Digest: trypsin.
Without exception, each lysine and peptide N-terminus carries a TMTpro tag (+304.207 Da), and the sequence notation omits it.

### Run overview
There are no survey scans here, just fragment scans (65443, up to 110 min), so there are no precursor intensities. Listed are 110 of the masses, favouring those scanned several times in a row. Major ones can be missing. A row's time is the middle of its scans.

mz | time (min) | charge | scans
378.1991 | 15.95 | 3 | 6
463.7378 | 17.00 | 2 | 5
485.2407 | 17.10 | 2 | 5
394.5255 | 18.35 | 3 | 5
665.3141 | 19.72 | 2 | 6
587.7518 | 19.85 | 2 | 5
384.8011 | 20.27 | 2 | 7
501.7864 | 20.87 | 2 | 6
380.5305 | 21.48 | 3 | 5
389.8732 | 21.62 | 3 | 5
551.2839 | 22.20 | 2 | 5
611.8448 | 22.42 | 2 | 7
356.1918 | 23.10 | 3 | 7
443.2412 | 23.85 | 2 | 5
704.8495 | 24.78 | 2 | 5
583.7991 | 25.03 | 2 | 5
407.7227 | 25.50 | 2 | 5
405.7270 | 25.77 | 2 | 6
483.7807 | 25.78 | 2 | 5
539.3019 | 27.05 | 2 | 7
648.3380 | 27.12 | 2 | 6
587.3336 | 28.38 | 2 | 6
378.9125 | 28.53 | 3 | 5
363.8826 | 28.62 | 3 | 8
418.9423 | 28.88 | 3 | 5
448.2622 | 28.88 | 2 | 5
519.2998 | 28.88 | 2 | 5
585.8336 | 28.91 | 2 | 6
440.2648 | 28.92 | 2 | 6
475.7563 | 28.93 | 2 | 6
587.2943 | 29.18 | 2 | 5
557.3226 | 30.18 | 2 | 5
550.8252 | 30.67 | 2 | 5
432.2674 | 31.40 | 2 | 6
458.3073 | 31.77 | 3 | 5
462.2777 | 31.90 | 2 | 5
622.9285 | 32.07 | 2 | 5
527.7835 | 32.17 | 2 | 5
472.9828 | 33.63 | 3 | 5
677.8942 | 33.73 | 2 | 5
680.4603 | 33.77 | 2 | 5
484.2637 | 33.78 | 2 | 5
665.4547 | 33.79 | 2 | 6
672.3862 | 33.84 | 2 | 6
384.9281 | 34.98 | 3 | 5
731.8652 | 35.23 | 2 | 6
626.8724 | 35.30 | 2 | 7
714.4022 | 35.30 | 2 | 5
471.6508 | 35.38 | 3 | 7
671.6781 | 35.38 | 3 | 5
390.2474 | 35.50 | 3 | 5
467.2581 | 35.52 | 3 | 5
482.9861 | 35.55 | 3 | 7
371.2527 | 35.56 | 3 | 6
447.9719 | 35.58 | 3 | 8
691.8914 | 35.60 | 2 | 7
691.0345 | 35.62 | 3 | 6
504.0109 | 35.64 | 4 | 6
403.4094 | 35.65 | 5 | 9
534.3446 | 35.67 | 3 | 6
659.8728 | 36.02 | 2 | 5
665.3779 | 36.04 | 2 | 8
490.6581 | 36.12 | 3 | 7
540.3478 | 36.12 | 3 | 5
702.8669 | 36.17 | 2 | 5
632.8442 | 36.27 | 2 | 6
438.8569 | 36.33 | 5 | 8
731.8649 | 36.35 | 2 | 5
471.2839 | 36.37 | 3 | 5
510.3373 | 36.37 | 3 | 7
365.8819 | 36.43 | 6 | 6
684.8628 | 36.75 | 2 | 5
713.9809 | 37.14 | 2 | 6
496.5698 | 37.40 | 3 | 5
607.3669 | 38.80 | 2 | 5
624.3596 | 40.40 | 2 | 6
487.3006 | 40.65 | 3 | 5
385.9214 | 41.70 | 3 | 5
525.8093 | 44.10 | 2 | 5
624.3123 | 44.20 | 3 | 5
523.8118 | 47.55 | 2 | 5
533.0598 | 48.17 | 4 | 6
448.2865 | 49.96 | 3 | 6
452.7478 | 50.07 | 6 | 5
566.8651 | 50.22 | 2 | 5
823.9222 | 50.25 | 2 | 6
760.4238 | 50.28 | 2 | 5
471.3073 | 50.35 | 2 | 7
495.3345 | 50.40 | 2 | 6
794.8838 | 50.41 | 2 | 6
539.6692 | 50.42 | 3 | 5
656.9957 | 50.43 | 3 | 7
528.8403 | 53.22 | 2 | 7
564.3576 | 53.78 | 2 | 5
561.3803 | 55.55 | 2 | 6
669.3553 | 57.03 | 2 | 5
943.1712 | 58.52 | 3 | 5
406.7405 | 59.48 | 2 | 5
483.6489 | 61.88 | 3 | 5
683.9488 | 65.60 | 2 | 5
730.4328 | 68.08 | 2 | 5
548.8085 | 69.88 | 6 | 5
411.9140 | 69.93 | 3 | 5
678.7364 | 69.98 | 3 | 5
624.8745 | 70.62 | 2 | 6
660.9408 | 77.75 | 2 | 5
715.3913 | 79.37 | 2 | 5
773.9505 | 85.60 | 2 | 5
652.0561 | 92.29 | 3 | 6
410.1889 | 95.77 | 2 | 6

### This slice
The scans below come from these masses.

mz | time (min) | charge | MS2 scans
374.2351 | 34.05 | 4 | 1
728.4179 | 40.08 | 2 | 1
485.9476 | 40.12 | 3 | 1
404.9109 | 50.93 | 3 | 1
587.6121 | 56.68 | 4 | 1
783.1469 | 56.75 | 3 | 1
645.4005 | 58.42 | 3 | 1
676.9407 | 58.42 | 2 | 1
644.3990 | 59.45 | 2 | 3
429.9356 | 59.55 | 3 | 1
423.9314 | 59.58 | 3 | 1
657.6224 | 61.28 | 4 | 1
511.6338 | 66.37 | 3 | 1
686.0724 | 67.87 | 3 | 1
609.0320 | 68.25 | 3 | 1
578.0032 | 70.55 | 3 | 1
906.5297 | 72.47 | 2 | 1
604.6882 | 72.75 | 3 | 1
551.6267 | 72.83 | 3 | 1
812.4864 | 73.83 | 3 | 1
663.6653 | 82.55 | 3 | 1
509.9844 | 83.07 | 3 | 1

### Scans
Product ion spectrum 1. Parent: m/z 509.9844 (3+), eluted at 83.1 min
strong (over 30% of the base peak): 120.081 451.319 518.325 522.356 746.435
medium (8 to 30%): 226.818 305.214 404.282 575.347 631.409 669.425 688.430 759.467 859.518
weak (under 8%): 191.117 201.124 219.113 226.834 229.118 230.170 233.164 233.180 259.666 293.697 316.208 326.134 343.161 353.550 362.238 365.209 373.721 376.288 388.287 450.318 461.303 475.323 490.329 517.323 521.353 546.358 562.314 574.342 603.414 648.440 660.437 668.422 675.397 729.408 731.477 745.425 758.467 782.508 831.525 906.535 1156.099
Interpreted peaks:
m/z 746.435: b4+
m/z 522.356: y2+
m/z 518.325: b2+
m/z 451.319: y1+
m/z 120.081: imm. F
m/z 669.425: y3+
m/z 404.282: b1+
m/z 859.518: b5+
m/z 631.409: b3+
m/z 305.214: whole tag
m/z 191.117: internal FA-CO
m/z 229.118: internal ID
m/z 376.288: a1+
m/z 831.525: a5+
m/z 782.508: y4+
m/z 201.124: internal ID-CO
m/z 603.414: a3+
m/z 729.408: b4-NH3+
m/z 343.161: internal NID
m/z 490.329: a2+
m/z 219.113: internal FA
Best candidate: VNIDIFAK
Probability correct: 65%
Next best: VNIDLFAK (prob. 35%)
Mass alone cannot separate the I and L versions.

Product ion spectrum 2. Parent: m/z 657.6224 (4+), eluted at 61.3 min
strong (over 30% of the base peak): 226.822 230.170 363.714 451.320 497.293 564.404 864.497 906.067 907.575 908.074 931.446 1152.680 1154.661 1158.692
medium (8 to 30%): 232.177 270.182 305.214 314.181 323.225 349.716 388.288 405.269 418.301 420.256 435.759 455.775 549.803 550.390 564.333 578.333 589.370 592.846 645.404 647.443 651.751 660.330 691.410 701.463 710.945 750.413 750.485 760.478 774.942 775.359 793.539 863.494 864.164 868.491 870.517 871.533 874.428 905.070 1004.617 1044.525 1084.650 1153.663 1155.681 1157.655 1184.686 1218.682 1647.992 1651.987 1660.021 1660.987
Interpreted peaks:
m/z 451.320: y1+
m/z 363.714: b4++
m/z 497.293: b7-H2O++
m/z 305.214: whole tag
m/z 314.181: b3++
m/z 420.256: b5++
m/z 435.759: y5++
m/z 549.803: y8++
m/z 455.775: b6++
m/z 645.404: y3+
m/z 870.517: y5+
Best candidate: HGQVLATYAVALGGNPQGHK with an M+1 precursor
Probability correct: 85%
Next best: none close

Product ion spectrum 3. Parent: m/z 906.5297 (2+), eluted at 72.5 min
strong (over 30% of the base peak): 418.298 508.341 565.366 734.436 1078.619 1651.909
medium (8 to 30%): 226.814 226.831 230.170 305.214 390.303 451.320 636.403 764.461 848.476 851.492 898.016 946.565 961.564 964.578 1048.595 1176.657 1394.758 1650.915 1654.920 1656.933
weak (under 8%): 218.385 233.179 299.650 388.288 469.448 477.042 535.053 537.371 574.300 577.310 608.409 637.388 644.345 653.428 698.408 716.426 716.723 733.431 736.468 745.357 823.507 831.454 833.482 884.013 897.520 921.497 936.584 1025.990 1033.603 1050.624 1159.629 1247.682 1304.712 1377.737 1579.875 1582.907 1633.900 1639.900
Interpreted peaks:
m/z 734.436: y4+
m/z 418.298: b1+
m/z 1078.619: b7+
m/z 508.341: y2+
m/z 565.366: b2+
m/z 848.476: y5+
m/z 764.461: b4+
m/z 851.492: b5+
m/z 636.403: b3+
m/z 1048.595: y7+
m/z 390.303: a1+
m/z 964.578: b6+
m/z 1394.758: y10+
m/z 305.214: whole tag
m/z 451.320: y1+
m/z 898.016: precursor-NH3++
m/z 946.565: b6-H2O+
m/z 1176.657: y8+
m/z 961.564: y6+
m/z 1247.682: y9+
m/z 833.482: b5-H2O+
m/z 1050.624: a7+
m/z 831.454: y5-NH3+
m/z 897.520: precursor-H2O++
m/z 537.371: a2+
m/z 716.426: y4-H2O+
m/z 1304.712: b9+
m/z 1159.629: y8-NH3+
m/z 736.468: a4+
m/z 637.388: y3+
m/z 936.584: a6+
m/z 608.409: a3+
m/z 1377.737: y10-NH3+
Best candidate: IFAQSLNPEGK
Probability correct: 99%
Next best: none close

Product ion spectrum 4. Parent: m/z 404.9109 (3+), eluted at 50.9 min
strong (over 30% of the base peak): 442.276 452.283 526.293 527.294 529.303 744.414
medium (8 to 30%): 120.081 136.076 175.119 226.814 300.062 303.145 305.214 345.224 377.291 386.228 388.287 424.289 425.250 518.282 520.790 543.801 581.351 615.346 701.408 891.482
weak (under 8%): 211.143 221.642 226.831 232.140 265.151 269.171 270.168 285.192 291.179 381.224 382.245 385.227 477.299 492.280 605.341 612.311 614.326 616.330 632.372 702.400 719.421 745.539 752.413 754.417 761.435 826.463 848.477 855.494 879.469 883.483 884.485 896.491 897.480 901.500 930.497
Interpreted peaks:
m/z 442.276: y4+
m/z 744.414: y6-NH3+
m/z 452.283: b1+
m/z 305.214: whole tag
m/z 136.076: imm. Y
m/z 175.119: y1+
m/z 581.351: y5-NH3+
m/z 425.250: y4-NH3+
m/z 120.081: imm. F
m/z 345.224: y3+
m/z 386.228: b3++
m/z 615.346: b2+
m/z 424.289: a1+
m/z 221.642: y4++
m/z 232.140: y2+
m/z 754.417: b3-NH3+
m/z 381.224: y6++
m/z 211.143: internal PL
m/z 291.179: y5-NH3++
m/z 761.435: y6+
Best candidate: FYRPLGR
Probability correct: 99%
Next best: none close

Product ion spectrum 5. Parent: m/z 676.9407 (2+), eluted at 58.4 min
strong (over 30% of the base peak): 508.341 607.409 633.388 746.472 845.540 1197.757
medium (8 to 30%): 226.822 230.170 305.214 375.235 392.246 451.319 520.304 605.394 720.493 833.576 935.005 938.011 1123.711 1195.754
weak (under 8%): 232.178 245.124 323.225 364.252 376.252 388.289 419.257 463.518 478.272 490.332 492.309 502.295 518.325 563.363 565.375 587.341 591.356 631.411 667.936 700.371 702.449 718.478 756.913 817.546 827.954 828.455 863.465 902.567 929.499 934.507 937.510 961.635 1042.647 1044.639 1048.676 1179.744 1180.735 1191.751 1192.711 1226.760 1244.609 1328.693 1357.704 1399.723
Interpreted peaks:
m/z 746.472: b4+
m/z 633.388: b3+
m/z 508.341: y2+
m/z 607.409: y3+
m/z 845.540: b5+
m/z 520.304: b2+
m/z 720.493: y4+
m/z 451.319: y1+
m/z 392.246: b1+
m/z 305.214: whole tag
m/z 833.576: y5+
m/z 605.394: a3+
m/z 718.478: a4+
m/z 961.635: y6+
m/z 902.567: b6+
m/z 667.936: precursor-H2O++
m/z 502.295: b2-H2O+
m/z 492.309: a2+
m/z 490.332: y2-H2O+
m/z 364.252: a1+
m/z 817.546: a5+
Best candidate: SQLIVGK
Probability correct: 99%
Next best: none close

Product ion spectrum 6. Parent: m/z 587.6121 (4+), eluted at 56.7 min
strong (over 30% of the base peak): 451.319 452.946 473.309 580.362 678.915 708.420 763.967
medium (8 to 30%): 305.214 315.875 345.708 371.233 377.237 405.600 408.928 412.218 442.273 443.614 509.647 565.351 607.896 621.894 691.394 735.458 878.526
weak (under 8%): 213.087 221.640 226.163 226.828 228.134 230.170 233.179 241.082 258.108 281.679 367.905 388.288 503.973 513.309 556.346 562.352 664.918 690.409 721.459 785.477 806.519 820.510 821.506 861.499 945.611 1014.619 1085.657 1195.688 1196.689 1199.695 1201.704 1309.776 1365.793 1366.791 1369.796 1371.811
Interpreted peaks:
m/z 473.309: b3++
m/z 678.915: b7++
m/z 452.946: b7+++
m/z 451.319: y1+
m/z 580.362: y2+
m/z 763.967: b9++
m/z 708.420: y3+
m/z 691.394: y3-NH3+
m/z 345.708: y3-H2O++
m/z 509.647: b9+++
m/z 377.237: b5+++
m/z 621.894: b6++
m/z 565.351: b5++
m/z 442.273: b1+
m/z 315.875: b3+++
m/z 878.526: y5+
m/z 305.214: whole tag
m/z 412.218: internal PSIN
m/z 735.458: b8++
m/z 562.352: y2-H2O+
m/z 513.309: b2+
m/z 690.409: y3-H2O+
m/z 556.346: b5-H2O++
m/z 821.506: y4+
m/z 820.510: b10++
m/z 221.640: b1++
m/z 281.679: y2-H2O++
m/z 945.611: b3+
m/z 228.134: internal IN
m/z 226.163: y1++
m/z 861.499: y5-NH3+
m/z 258.108: internal QE
m/z 1201.704: y8-NH3+
Best candidate: HAKPSINIGIQEK
Probability correct: 99%
Next best: none close

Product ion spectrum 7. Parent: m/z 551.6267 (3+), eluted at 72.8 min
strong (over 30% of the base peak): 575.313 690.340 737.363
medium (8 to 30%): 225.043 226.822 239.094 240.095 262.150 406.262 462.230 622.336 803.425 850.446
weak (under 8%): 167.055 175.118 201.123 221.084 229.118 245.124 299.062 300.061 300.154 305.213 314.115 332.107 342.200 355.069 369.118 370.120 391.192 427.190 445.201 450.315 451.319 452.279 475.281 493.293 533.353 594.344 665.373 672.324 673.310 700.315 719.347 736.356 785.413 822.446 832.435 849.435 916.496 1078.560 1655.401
Interpreted peaks:
m/z 737.363: b4+
m/z 690.340: y6+
m/z 575.313: y5+
m/z 850.446: b5+
m/z 462.230: y4+
m/z 262.150: y2+
m/z 803.425: y7+
m/z 622.336: b3+
m/z 406.262: b1+
m/z 391.192: y3+
m/z 493.293: b2+
m/z 175.118: y1+
m/z 229.118: internal DL
m/z 201.123: internal DL-CO
m/z 1078.560: b7+
m/z 245.124: y2-NH3+
m/z 342.200: internal DLL
m/z 822.446: a5+
m/z 475.281: b2-H2O+
m/z 673.310: y6-NH3+
m/z 672.324: y6-H2O+
m/z 719.347: b4-H2O+
m/z 305.213: whole tag
m/z 300.154: internal DLA
m/z 594.344: a3+
m/z 445.201: y4-NH3+
m/z 332.107: internal SED
m/z 832.435: b5-H2O+
m/z 785.413: y7-H2O+
Best candidate: TSEDLLDLAESR
Probability correct: 99%
Next best: none close

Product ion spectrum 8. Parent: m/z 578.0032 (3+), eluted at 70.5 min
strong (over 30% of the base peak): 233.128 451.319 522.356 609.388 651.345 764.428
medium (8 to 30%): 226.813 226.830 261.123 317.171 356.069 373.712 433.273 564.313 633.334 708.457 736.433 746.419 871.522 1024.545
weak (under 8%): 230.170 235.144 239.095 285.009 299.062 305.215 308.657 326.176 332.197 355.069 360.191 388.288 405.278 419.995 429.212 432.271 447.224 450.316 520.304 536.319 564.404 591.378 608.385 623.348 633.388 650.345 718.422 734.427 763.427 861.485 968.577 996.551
Interpreted peaks:
m/z 764.428: b4+
m/z 609.388: y3+
m/z 651.345: b3+
m/z 451.319: y1+
m/z 233.128: internal PY-CO
m/z 522.356: y2+
m/z 633.334: b3-H2O+
m/z 708.457: y4+
m/z 261.123: internal PY
m/z 433.273: b1+
m/z 746.419: b4-H2O+
m/z 736.433: a4+
m/z 564.313: b2+
m/z 1024.545: b6+
m/z 871.522: y5+
m/z 360.191: internal PYV
m/z 623.348: a3+
m/z 996.551: a6+
m/z 591.378: y3-H2O+
m/z 305.215: whole tag
m/z 968.577: y6+
m/z 405.278: a1+
m/z 861.485: b5+
m/z 536.319: a2+
m/z 447.224: internal PYVS
Best candidate: QMSLPYVSAK
Probability correct: 99%
Next best: none close

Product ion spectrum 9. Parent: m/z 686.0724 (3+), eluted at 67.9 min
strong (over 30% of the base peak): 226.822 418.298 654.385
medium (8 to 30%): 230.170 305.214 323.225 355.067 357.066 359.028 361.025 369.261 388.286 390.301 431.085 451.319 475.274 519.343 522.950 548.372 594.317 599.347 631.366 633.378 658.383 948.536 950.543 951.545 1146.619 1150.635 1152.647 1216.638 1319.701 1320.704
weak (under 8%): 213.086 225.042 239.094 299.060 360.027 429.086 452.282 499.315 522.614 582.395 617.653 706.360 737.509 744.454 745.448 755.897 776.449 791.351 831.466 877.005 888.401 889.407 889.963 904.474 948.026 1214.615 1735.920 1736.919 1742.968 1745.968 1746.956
Interpreted peaks:
m/z 1320.704: y13+ isotope
m/z 1319.701: y13+
m/z 305.214: whole tag
m/z 369.261: b1++
m/z 831.466: y9+
m/z 499.315: b3++
m/z 737.509: b1+
Best candidate: KPYVEAAISLGGSR
Probability correct: 60%
Next best: none close

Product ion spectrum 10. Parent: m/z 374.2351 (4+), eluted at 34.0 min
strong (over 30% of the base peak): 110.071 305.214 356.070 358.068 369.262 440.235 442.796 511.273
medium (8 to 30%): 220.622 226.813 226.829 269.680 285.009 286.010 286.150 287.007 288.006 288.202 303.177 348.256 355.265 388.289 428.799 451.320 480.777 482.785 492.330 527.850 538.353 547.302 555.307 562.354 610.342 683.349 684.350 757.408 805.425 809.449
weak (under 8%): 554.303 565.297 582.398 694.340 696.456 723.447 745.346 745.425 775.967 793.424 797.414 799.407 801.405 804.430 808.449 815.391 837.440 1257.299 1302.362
Interpreted peaks:
m/z 369.262: b1++
m/z 442.796: b2++
m/z 511.273: y4+
m/z 440.235: y3+
m/z 110.071: imm. H
m/z 305.214: whole tag
m/z 303.177: y2+
m/z 492.330: b3++
m/z 757.408: y6+
m/z 527.850: b4++
m/z 610.342: y5+
m/z 220.622: y3++
m/z 286.150: y2-NH3+
Best candidate: KFVAHQR
Probability correct: 99%
Next best: none close

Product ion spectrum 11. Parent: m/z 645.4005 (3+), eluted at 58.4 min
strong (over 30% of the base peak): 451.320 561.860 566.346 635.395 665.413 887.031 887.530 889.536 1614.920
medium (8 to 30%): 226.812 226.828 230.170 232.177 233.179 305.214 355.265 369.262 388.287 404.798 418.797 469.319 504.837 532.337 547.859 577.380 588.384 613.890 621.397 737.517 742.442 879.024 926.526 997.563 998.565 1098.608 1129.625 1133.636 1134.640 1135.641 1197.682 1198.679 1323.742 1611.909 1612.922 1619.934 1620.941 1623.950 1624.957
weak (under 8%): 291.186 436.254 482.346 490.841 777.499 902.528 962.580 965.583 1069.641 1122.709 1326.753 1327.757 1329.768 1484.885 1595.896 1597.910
Interpreted peaks:
m/z 451.320: y1+
m/z 566.346: y2+
m/z 561.860: b5++
m/z 635.395: b6++
m/z 665.413: y3+
m/z 305.214: whole tag
m/z 369.262: b1++
m/z 504.837: b4++
m/z 418.797: b2++
m/z 926.526: y5+
m/z 742.442: b8++
m/z 469.319: b3++
m/z 1098.608: y7+
m/z 737.517: b1+
m/z 1198.679: y8+ isotope
m/z 1197.682: y8+
m/z 998.565: y6+ isotope
m/z 997.563: y6+
m/z 1122.709: b5+
Best candidate: KVTANFVDK
Probability correct: 99%
Next best: none close

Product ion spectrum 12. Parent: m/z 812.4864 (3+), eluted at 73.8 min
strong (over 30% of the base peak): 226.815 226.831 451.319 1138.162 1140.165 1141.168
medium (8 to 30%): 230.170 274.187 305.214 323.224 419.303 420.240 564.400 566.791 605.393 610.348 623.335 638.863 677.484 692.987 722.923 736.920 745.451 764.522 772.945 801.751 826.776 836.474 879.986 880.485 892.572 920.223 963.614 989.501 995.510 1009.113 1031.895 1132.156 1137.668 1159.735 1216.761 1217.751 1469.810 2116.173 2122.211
Interpreted peaks:
m/z 451.319: y1+
m/z 420.240: b1+
m/z 305.214: whole tag
m/z 880.485: b11++ isotope
m/z 564.400: y2+
m/z 610.348: b5++
m/z 836.474: b10++
m/z 764.522: y4+
m/z 736.920: b8++
m/z 638.863: b6++
m/z 1159.735: y8+
m/z 879.986: b11++
m/z 963.614: y6+
m/z 1216.761: y9+
m/z 892.572: y5+
m/z 677.484: y3+
Best candidate: DGFYKGPVAQSILK
Probability correct: 99%
Next best: none close

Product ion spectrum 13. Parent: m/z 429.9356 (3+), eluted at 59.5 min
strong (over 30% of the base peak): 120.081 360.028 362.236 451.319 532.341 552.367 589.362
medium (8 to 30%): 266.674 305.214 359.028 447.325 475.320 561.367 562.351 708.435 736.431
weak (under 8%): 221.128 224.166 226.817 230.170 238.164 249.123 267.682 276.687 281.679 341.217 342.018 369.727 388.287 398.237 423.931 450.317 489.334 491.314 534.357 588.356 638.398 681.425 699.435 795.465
Interpreted peaks:
m/z 589.362: b4+
m/z 451.319: y1+
m/z 120.081: imm. F
m/z 552.367: y2+
m/z 362.236: b1+
m/z 532.341: b3+
m/z 475.320: b2+
m/z 708.435: a5+
m/z 736.431: b5+
m/z 447.325: a2+
m/z 561.367: a4+
m/z 305.214: whole tag
m/z 276.687: y2++
m/z 369.727: y4-H2O++
m/z 341.217: y3-H2O++
m/z 534.357: y2-H2O+
m/z 795.465: y5-H2O+
m/z 681.425: y3-H2O+
m/z 249.123: internal FT
m/z 267.682: y2-H2O++
m/z 398.237: y5-H2O++
m/z 423.931: precursor-H2O+++
m/z 221.128: internal FT-CO
m/z 699.435: y3+
Best candidate: GIGGFTK
Probability correct: 99%
Next best: none close

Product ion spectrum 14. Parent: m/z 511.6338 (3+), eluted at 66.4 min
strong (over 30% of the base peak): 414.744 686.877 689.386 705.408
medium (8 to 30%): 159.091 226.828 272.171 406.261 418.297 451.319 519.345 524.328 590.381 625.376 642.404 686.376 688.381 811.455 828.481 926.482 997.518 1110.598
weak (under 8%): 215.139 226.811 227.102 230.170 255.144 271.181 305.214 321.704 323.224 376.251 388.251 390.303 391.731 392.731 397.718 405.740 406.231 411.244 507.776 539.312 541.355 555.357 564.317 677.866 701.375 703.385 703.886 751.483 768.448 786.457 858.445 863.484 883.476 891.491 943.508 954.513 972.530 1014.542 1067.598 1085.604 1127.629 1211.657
Interpreted peaks:
m/z 414.744: y6++
m/z 705.408: b4+
m/z 159.091: imm. W
m/z 625.376: y5-NH3+
m/z 524.328: y4-NH3+
m/z 828.481: y6+
m/z 272.171: y2+
m/z 811.455: y6-NH3+
m/z 519.345: b2+
m/z 997.518: y8-NH3+
m/z 406.261: b1+
m/z 926.482: y7-NH3+
m/z 1110.598: y9-NH3+
m/z 590.381: b3+
m/z 642.404: y5+
m/z 1014.542: y8+
m/z 411.244: y3-NH3+
m/z 255.144: y2-NH3+
m/z 541.355: y4+
m/z 405.740: y6-H2O++
m/z 943.508: y7+
m/z 321.704: y5++
m/z 1127.629: y9+
m/z 564.317: y9++
m/z 406.231: y6-NH3++
m/z 507.776: y8++
m/z 305.214: whole tag
m/z 271.181: y4++
m/z 215.139: internal TL
m/z 891.491: b5+
Best candidate: TLADWTLRPR
Probability correct: 99%
Next best: none close

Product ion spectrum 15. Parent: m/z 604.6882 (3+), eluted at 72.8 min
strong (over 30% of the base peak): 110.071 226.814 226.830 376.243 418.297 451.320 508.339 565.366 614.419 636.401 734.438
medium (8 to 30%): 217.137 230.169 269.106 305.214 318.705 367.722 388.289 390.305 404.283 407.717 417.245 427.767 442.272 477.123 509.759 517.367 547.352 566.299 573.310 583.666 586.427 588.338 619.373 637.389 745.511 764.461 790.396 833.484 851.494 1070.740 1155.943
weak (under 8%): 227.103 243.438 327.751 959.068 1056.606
The same neutral mass as scan 3, in a different charge state and at about the same time. The peaks in common include scan 3's b2+, b3+, b4+, b5+, y1+, y2+, y3+ and y4+.
Interpreted peaks:
m/z 418.297: b1+
m/z 451.320: y1+
m/z 508.339: y2+
m/z 565.366: b2+
m/z 734.438: y4+
m/z 636.401: b3+
m/z 637.389: y3+
m/z 764.461: b4+
m/z 851.494: b5+
m/z 833.484: b5-H2O+
m/z 367.722: y4++
m/z 390.305: a1+
m/z 305.214: whole tag
m/z 619.373: y3-H2O+
m/z 547.352: b2-H2O+
m/z 227.103: internal PE
Best candidate: IFAQSLNPEGK
Probability correct: 99%
Next best: none close

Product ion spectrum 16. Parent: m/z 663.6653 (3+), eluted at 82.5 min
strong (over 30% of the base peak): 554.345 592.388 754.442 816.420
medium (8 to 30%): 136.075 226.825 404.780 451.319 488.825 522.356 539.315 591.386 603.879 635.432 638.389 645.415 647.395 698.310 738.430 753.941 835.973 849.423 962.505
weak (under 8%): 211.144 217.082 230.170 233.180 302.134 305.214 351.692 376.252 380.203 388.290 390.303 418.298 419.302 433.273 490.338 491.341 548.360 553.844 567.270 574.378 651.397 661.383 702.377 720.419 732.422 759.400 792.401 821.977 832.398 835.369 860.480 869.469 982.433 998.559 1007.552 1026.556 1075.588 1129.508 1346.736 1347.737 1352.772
Interpreted peaks:
m/z 698.310: y6+
m/z 661.383: b3+
m/z 835.369: y7+
m/z 860.480: b5+
m/z 567.270: y5+
m/z 305.214: whole tag
m/z 433.273: b1+
m/z 982.433: y8+
m/z 732.422: b4+
m/z 1129.508: y9+
m/z 1007.552: b6+
Best candidate: QLDAQFFHMGMGFR
Probability correct: 90%
Next best: none close
Probably co-isolated: AYYGGPLIGNALSTMR, charge 3, m/z 663.36; its peaks: b2+ 539.315, b3+ 702.377, b4+ 759.400, y7+ 792.401, b5+ 816.420, y8+ 849.423, y9+ 962.505, b7+ 1026.556, y10+ 1075.588

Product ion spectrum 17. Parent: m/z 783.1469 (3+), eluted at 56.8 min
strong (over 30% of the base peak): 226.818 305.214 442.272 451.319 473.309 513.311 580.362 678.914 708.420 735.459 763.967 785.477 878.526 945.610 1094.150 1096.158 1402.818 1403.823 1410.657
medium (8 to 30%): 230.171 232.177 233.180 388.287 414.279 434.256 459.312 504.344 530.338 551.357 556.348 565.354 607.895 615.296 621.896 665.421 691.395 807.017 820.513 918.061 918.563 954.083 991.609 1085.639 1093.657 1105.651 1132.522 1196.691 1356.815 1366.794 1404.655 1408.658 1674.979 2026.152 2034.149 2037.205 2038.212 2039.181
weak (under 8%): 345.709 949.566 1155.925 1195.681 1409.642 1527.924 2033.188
The same neutral mass as scan 6, in a different charge state and at about the same time. The peaks in common include scan 6's b7++, b8++, b9++, b10++, y1+, y2+, y3+ and y5+.
Interpreted peaks:
m/z 678.914: b7++
m/z 473.309: b3++
m/z 878.526: y5+
m/z 442.272: b1+
m/z 763.967: b9++
m/z 708.420: y3+
m/z 451.319: y1+
m/z 580.362: y2+
m/z 1403.823: y10+ isotope
m/z 513.311: b2+
m/z 735.459: b8++
m/z 945.610: b3+
m/z 305.214: whole tag
m/z 1402.818: y10+
m/z 621.896: b6++
m/z 691.395: y3-NH3+
m/z 565.354: b5++
m/z 414.279: a1+
m/z 820.513: b10++
m/z 991.609: y6+
m/z 1105.651: y7+
m/z 918.563: y11++ isotope
m/z 556.348: b5-H2O++
m/z 1356.815: b7+
m/z 504.344: internal AK
m/z 918.061: y11++
m/z 345.709: y3-H2O++
Best candidate: HAKPSINIGIQEK
Probability correct: 99%
Next best: none close

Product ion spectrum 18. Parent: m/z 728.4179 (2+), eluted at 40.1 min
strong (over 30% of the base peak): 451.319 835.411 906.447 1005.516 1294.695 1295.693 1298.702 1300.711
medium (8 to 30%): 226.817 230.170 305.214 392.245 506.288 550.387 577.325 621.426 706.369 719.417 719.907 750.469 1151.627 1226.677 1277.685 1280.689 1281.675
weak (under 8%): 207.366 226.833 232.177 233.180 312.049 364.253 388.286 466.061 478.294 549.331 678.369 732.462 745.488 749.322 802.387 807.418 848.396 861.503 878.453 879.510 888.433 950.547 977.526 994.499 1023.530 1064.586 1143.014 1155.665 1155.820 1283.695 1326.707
Interpreted peaks: no ion series assigned
Best candidate: unknown

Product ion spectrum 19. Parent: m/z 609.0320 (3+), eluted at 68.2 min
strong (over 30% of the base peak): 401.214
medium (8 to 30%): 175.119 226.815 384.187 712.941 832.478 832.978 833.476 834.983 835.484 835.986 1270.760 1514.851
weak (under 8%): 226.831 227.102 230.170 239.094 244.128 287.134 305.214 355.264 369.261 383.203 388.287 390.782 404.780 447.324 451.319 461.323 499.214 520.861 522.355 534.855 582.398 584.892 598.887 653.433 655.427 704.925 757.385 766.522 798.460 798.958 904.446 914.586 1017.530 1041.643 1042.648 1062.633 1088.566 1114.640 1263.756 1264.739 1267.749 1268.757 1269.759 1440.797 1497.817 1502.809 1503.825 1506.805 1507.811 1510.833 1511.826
Interpreted peaks:
m/z 401.214: y3+
m/z 712.941: b7++
m/z 175.119: y1+
m/z 384.187: y3-NH3+
m/z 598.887: b5++
m/z 461.323: b3++
m/z 534.855: b4++
m/z 369.261: b1++
m/z 1088.566: y9+
m/z 383.203: y3-H2O+
m/z 904.446: y7+
m/z 404.780: b2++
m/z 287.134: y2-NH3+
m/z 227.102: internal PE
m/z 655.427: b6++
m/z 305.214: whole tag
m/z 499.214: y4-NH3+
m/z 1017.530: y8+
m/z 757.385: y6+
Best candidate: KALFQLDPER
Probability correct: 99%
Next best: none close

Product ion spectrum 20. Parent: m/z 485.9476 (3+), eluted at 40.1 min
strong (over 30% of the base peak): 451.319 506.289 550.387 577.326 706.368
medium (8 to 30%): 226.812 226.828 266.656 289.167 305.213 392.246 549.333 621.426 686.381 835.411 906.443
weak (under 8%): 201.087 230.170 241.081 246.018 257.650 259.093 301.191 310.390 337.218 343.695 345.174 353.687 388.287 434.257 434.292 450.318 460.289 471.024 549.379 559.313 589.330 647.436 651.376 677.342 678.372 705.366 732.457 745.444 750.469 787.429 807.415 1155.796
Interpreted peaks:
m/z 451.319: y1+
m/z 706.368: b4+
m/z 835.411: b5+
m/z 621.426: y3+
m/z 305.213: whole tag
m/z 392.246: b1+
m/z 750.469: y4+
m/z 678.372: a4+
m/z 807.415: a5+
m/z 434.292: y1-NH3+
m/z 732.457: y4-H2O+
Best candidate: SAQDELGK
Probability correct: 65%
Next best: none close

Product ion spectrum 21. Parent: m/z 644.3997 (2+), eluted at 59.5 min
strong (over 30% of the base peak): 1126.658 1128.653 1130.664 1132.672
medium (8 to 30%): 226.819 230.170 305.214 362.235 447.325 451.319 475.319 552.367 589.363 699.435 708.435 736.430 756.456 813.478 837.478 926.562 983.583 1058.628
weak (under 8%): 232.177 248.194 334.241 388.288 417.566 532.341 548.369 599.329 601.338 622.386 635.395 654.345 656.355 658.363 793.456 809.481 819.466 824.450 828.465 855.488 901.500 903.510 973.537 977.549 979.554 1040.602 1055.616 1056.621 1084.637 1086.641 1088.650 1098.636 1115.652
Same neutral mass as scan 13, in a different charge state and at about the same time. Shared peaks include that scan's b1+, b2+, b3+, b4+, b5+, y1+, y2+ and y3+.
Interpreted peaks:
m/z 813.478: y5+
m/z 362.235: b1+
m/z 552.367: y2+
m/z 451.319: y1+
m/z 475.319: b2+
m/z 736.430: b5+
m/z 837.478: b6+
m/z 447.325: a2+
m/z 589.363: b4+
m/z 756.456: y4+
m/z 305.214: whole tag
m/z 926.562: y6+
m/z 708.435: a5+
m/z 699.435: y3+
m/z 532.341: b3+
m/z 635.395: precursor-H2O++
m/z 809.481: a6+
m/z 334.241: a1+
m/z 819.466: b6-H2O+
Best candidate: GIGGFTK
Probability correct: 99%
Next best: none close

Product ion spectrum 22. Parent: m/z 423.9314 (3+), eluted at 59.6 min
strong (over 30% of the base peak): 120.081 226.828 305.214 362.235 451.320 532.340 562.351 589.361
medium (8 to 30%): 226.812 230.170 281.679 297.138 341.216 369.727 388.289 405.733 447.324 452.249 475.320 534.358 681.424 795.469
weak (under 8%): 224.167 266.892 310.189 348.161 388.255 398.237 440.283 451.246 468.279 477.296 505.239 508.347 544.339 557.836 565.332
Compared with scan 21, the neutral mass is about 18.01 Da lighter. Recurring here: scan 21's b1+, b2+, b3+, b4+ and y1+. Shifted by that mass: that scan's y2+ to 534.358, y3+ to 681.424, y5+ to 795.469.
Interpreted peaks:
m/z 362.235: b1+
m/z 120.081: imm. F
m/z 451.320: y1+
m/z 589.361: b4+
m/z 305.214: whole tag
m/z 532.340: b3+
m/z 475.320: b2+
m/z 447.324: a2+
m/z 341.216: y3++
m/z 369.727: y4++
m/z 795.469: y5+
m/z 681.424: y3+
m/z 534.358: y2+
m/z 398.237: y5++
Best candidate: GIGGFT[-18.0106]K
Probability correct: 90%
Next best: none close

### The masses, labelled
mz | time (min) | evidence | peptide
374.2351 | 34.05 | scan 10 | KFVAHQR
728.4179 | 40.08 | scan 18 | unassigned
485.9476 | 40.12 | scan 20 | SAQDELGK (uncertain)
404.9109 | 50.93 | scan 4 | FYRPLGR
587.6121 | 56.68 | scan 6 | HAKPSINIGIQEK
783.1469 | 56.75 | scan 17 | HAKPSINIGIQEK
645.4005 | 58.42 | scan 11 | KVTANFVDK
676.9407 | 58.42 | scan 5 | SQLIVGK
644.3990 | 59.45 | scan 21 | GIGGFTK
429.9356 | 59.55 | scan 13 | GIGGFTK
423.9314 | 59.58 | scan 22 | GIGGFT[-18.0106]K
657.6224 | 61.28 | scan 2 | HGQVLATYAVALGGNPQGHK with an M+1 precursor
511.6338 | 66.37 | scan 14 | TLADWTLRPR
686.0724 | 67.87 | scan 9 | KPYVEAAISLGGSR (uncertain)
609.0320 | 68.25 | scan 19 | KALFQLDPER
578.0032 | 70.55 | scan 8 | QMSLPYVSAK
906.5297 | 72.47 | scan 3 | IFAQSLNPEGK
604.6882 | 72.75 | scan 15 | IFAQSLNPEGK
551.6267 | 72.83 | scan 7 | TSEDLLDLAESR
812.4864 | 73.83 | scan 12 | DGFYKGPVAQSILK
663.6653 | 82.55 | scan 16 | QLDAQFFHMGMGFR
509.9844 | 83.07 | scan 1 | VNIDIFAK (I or L uncertain)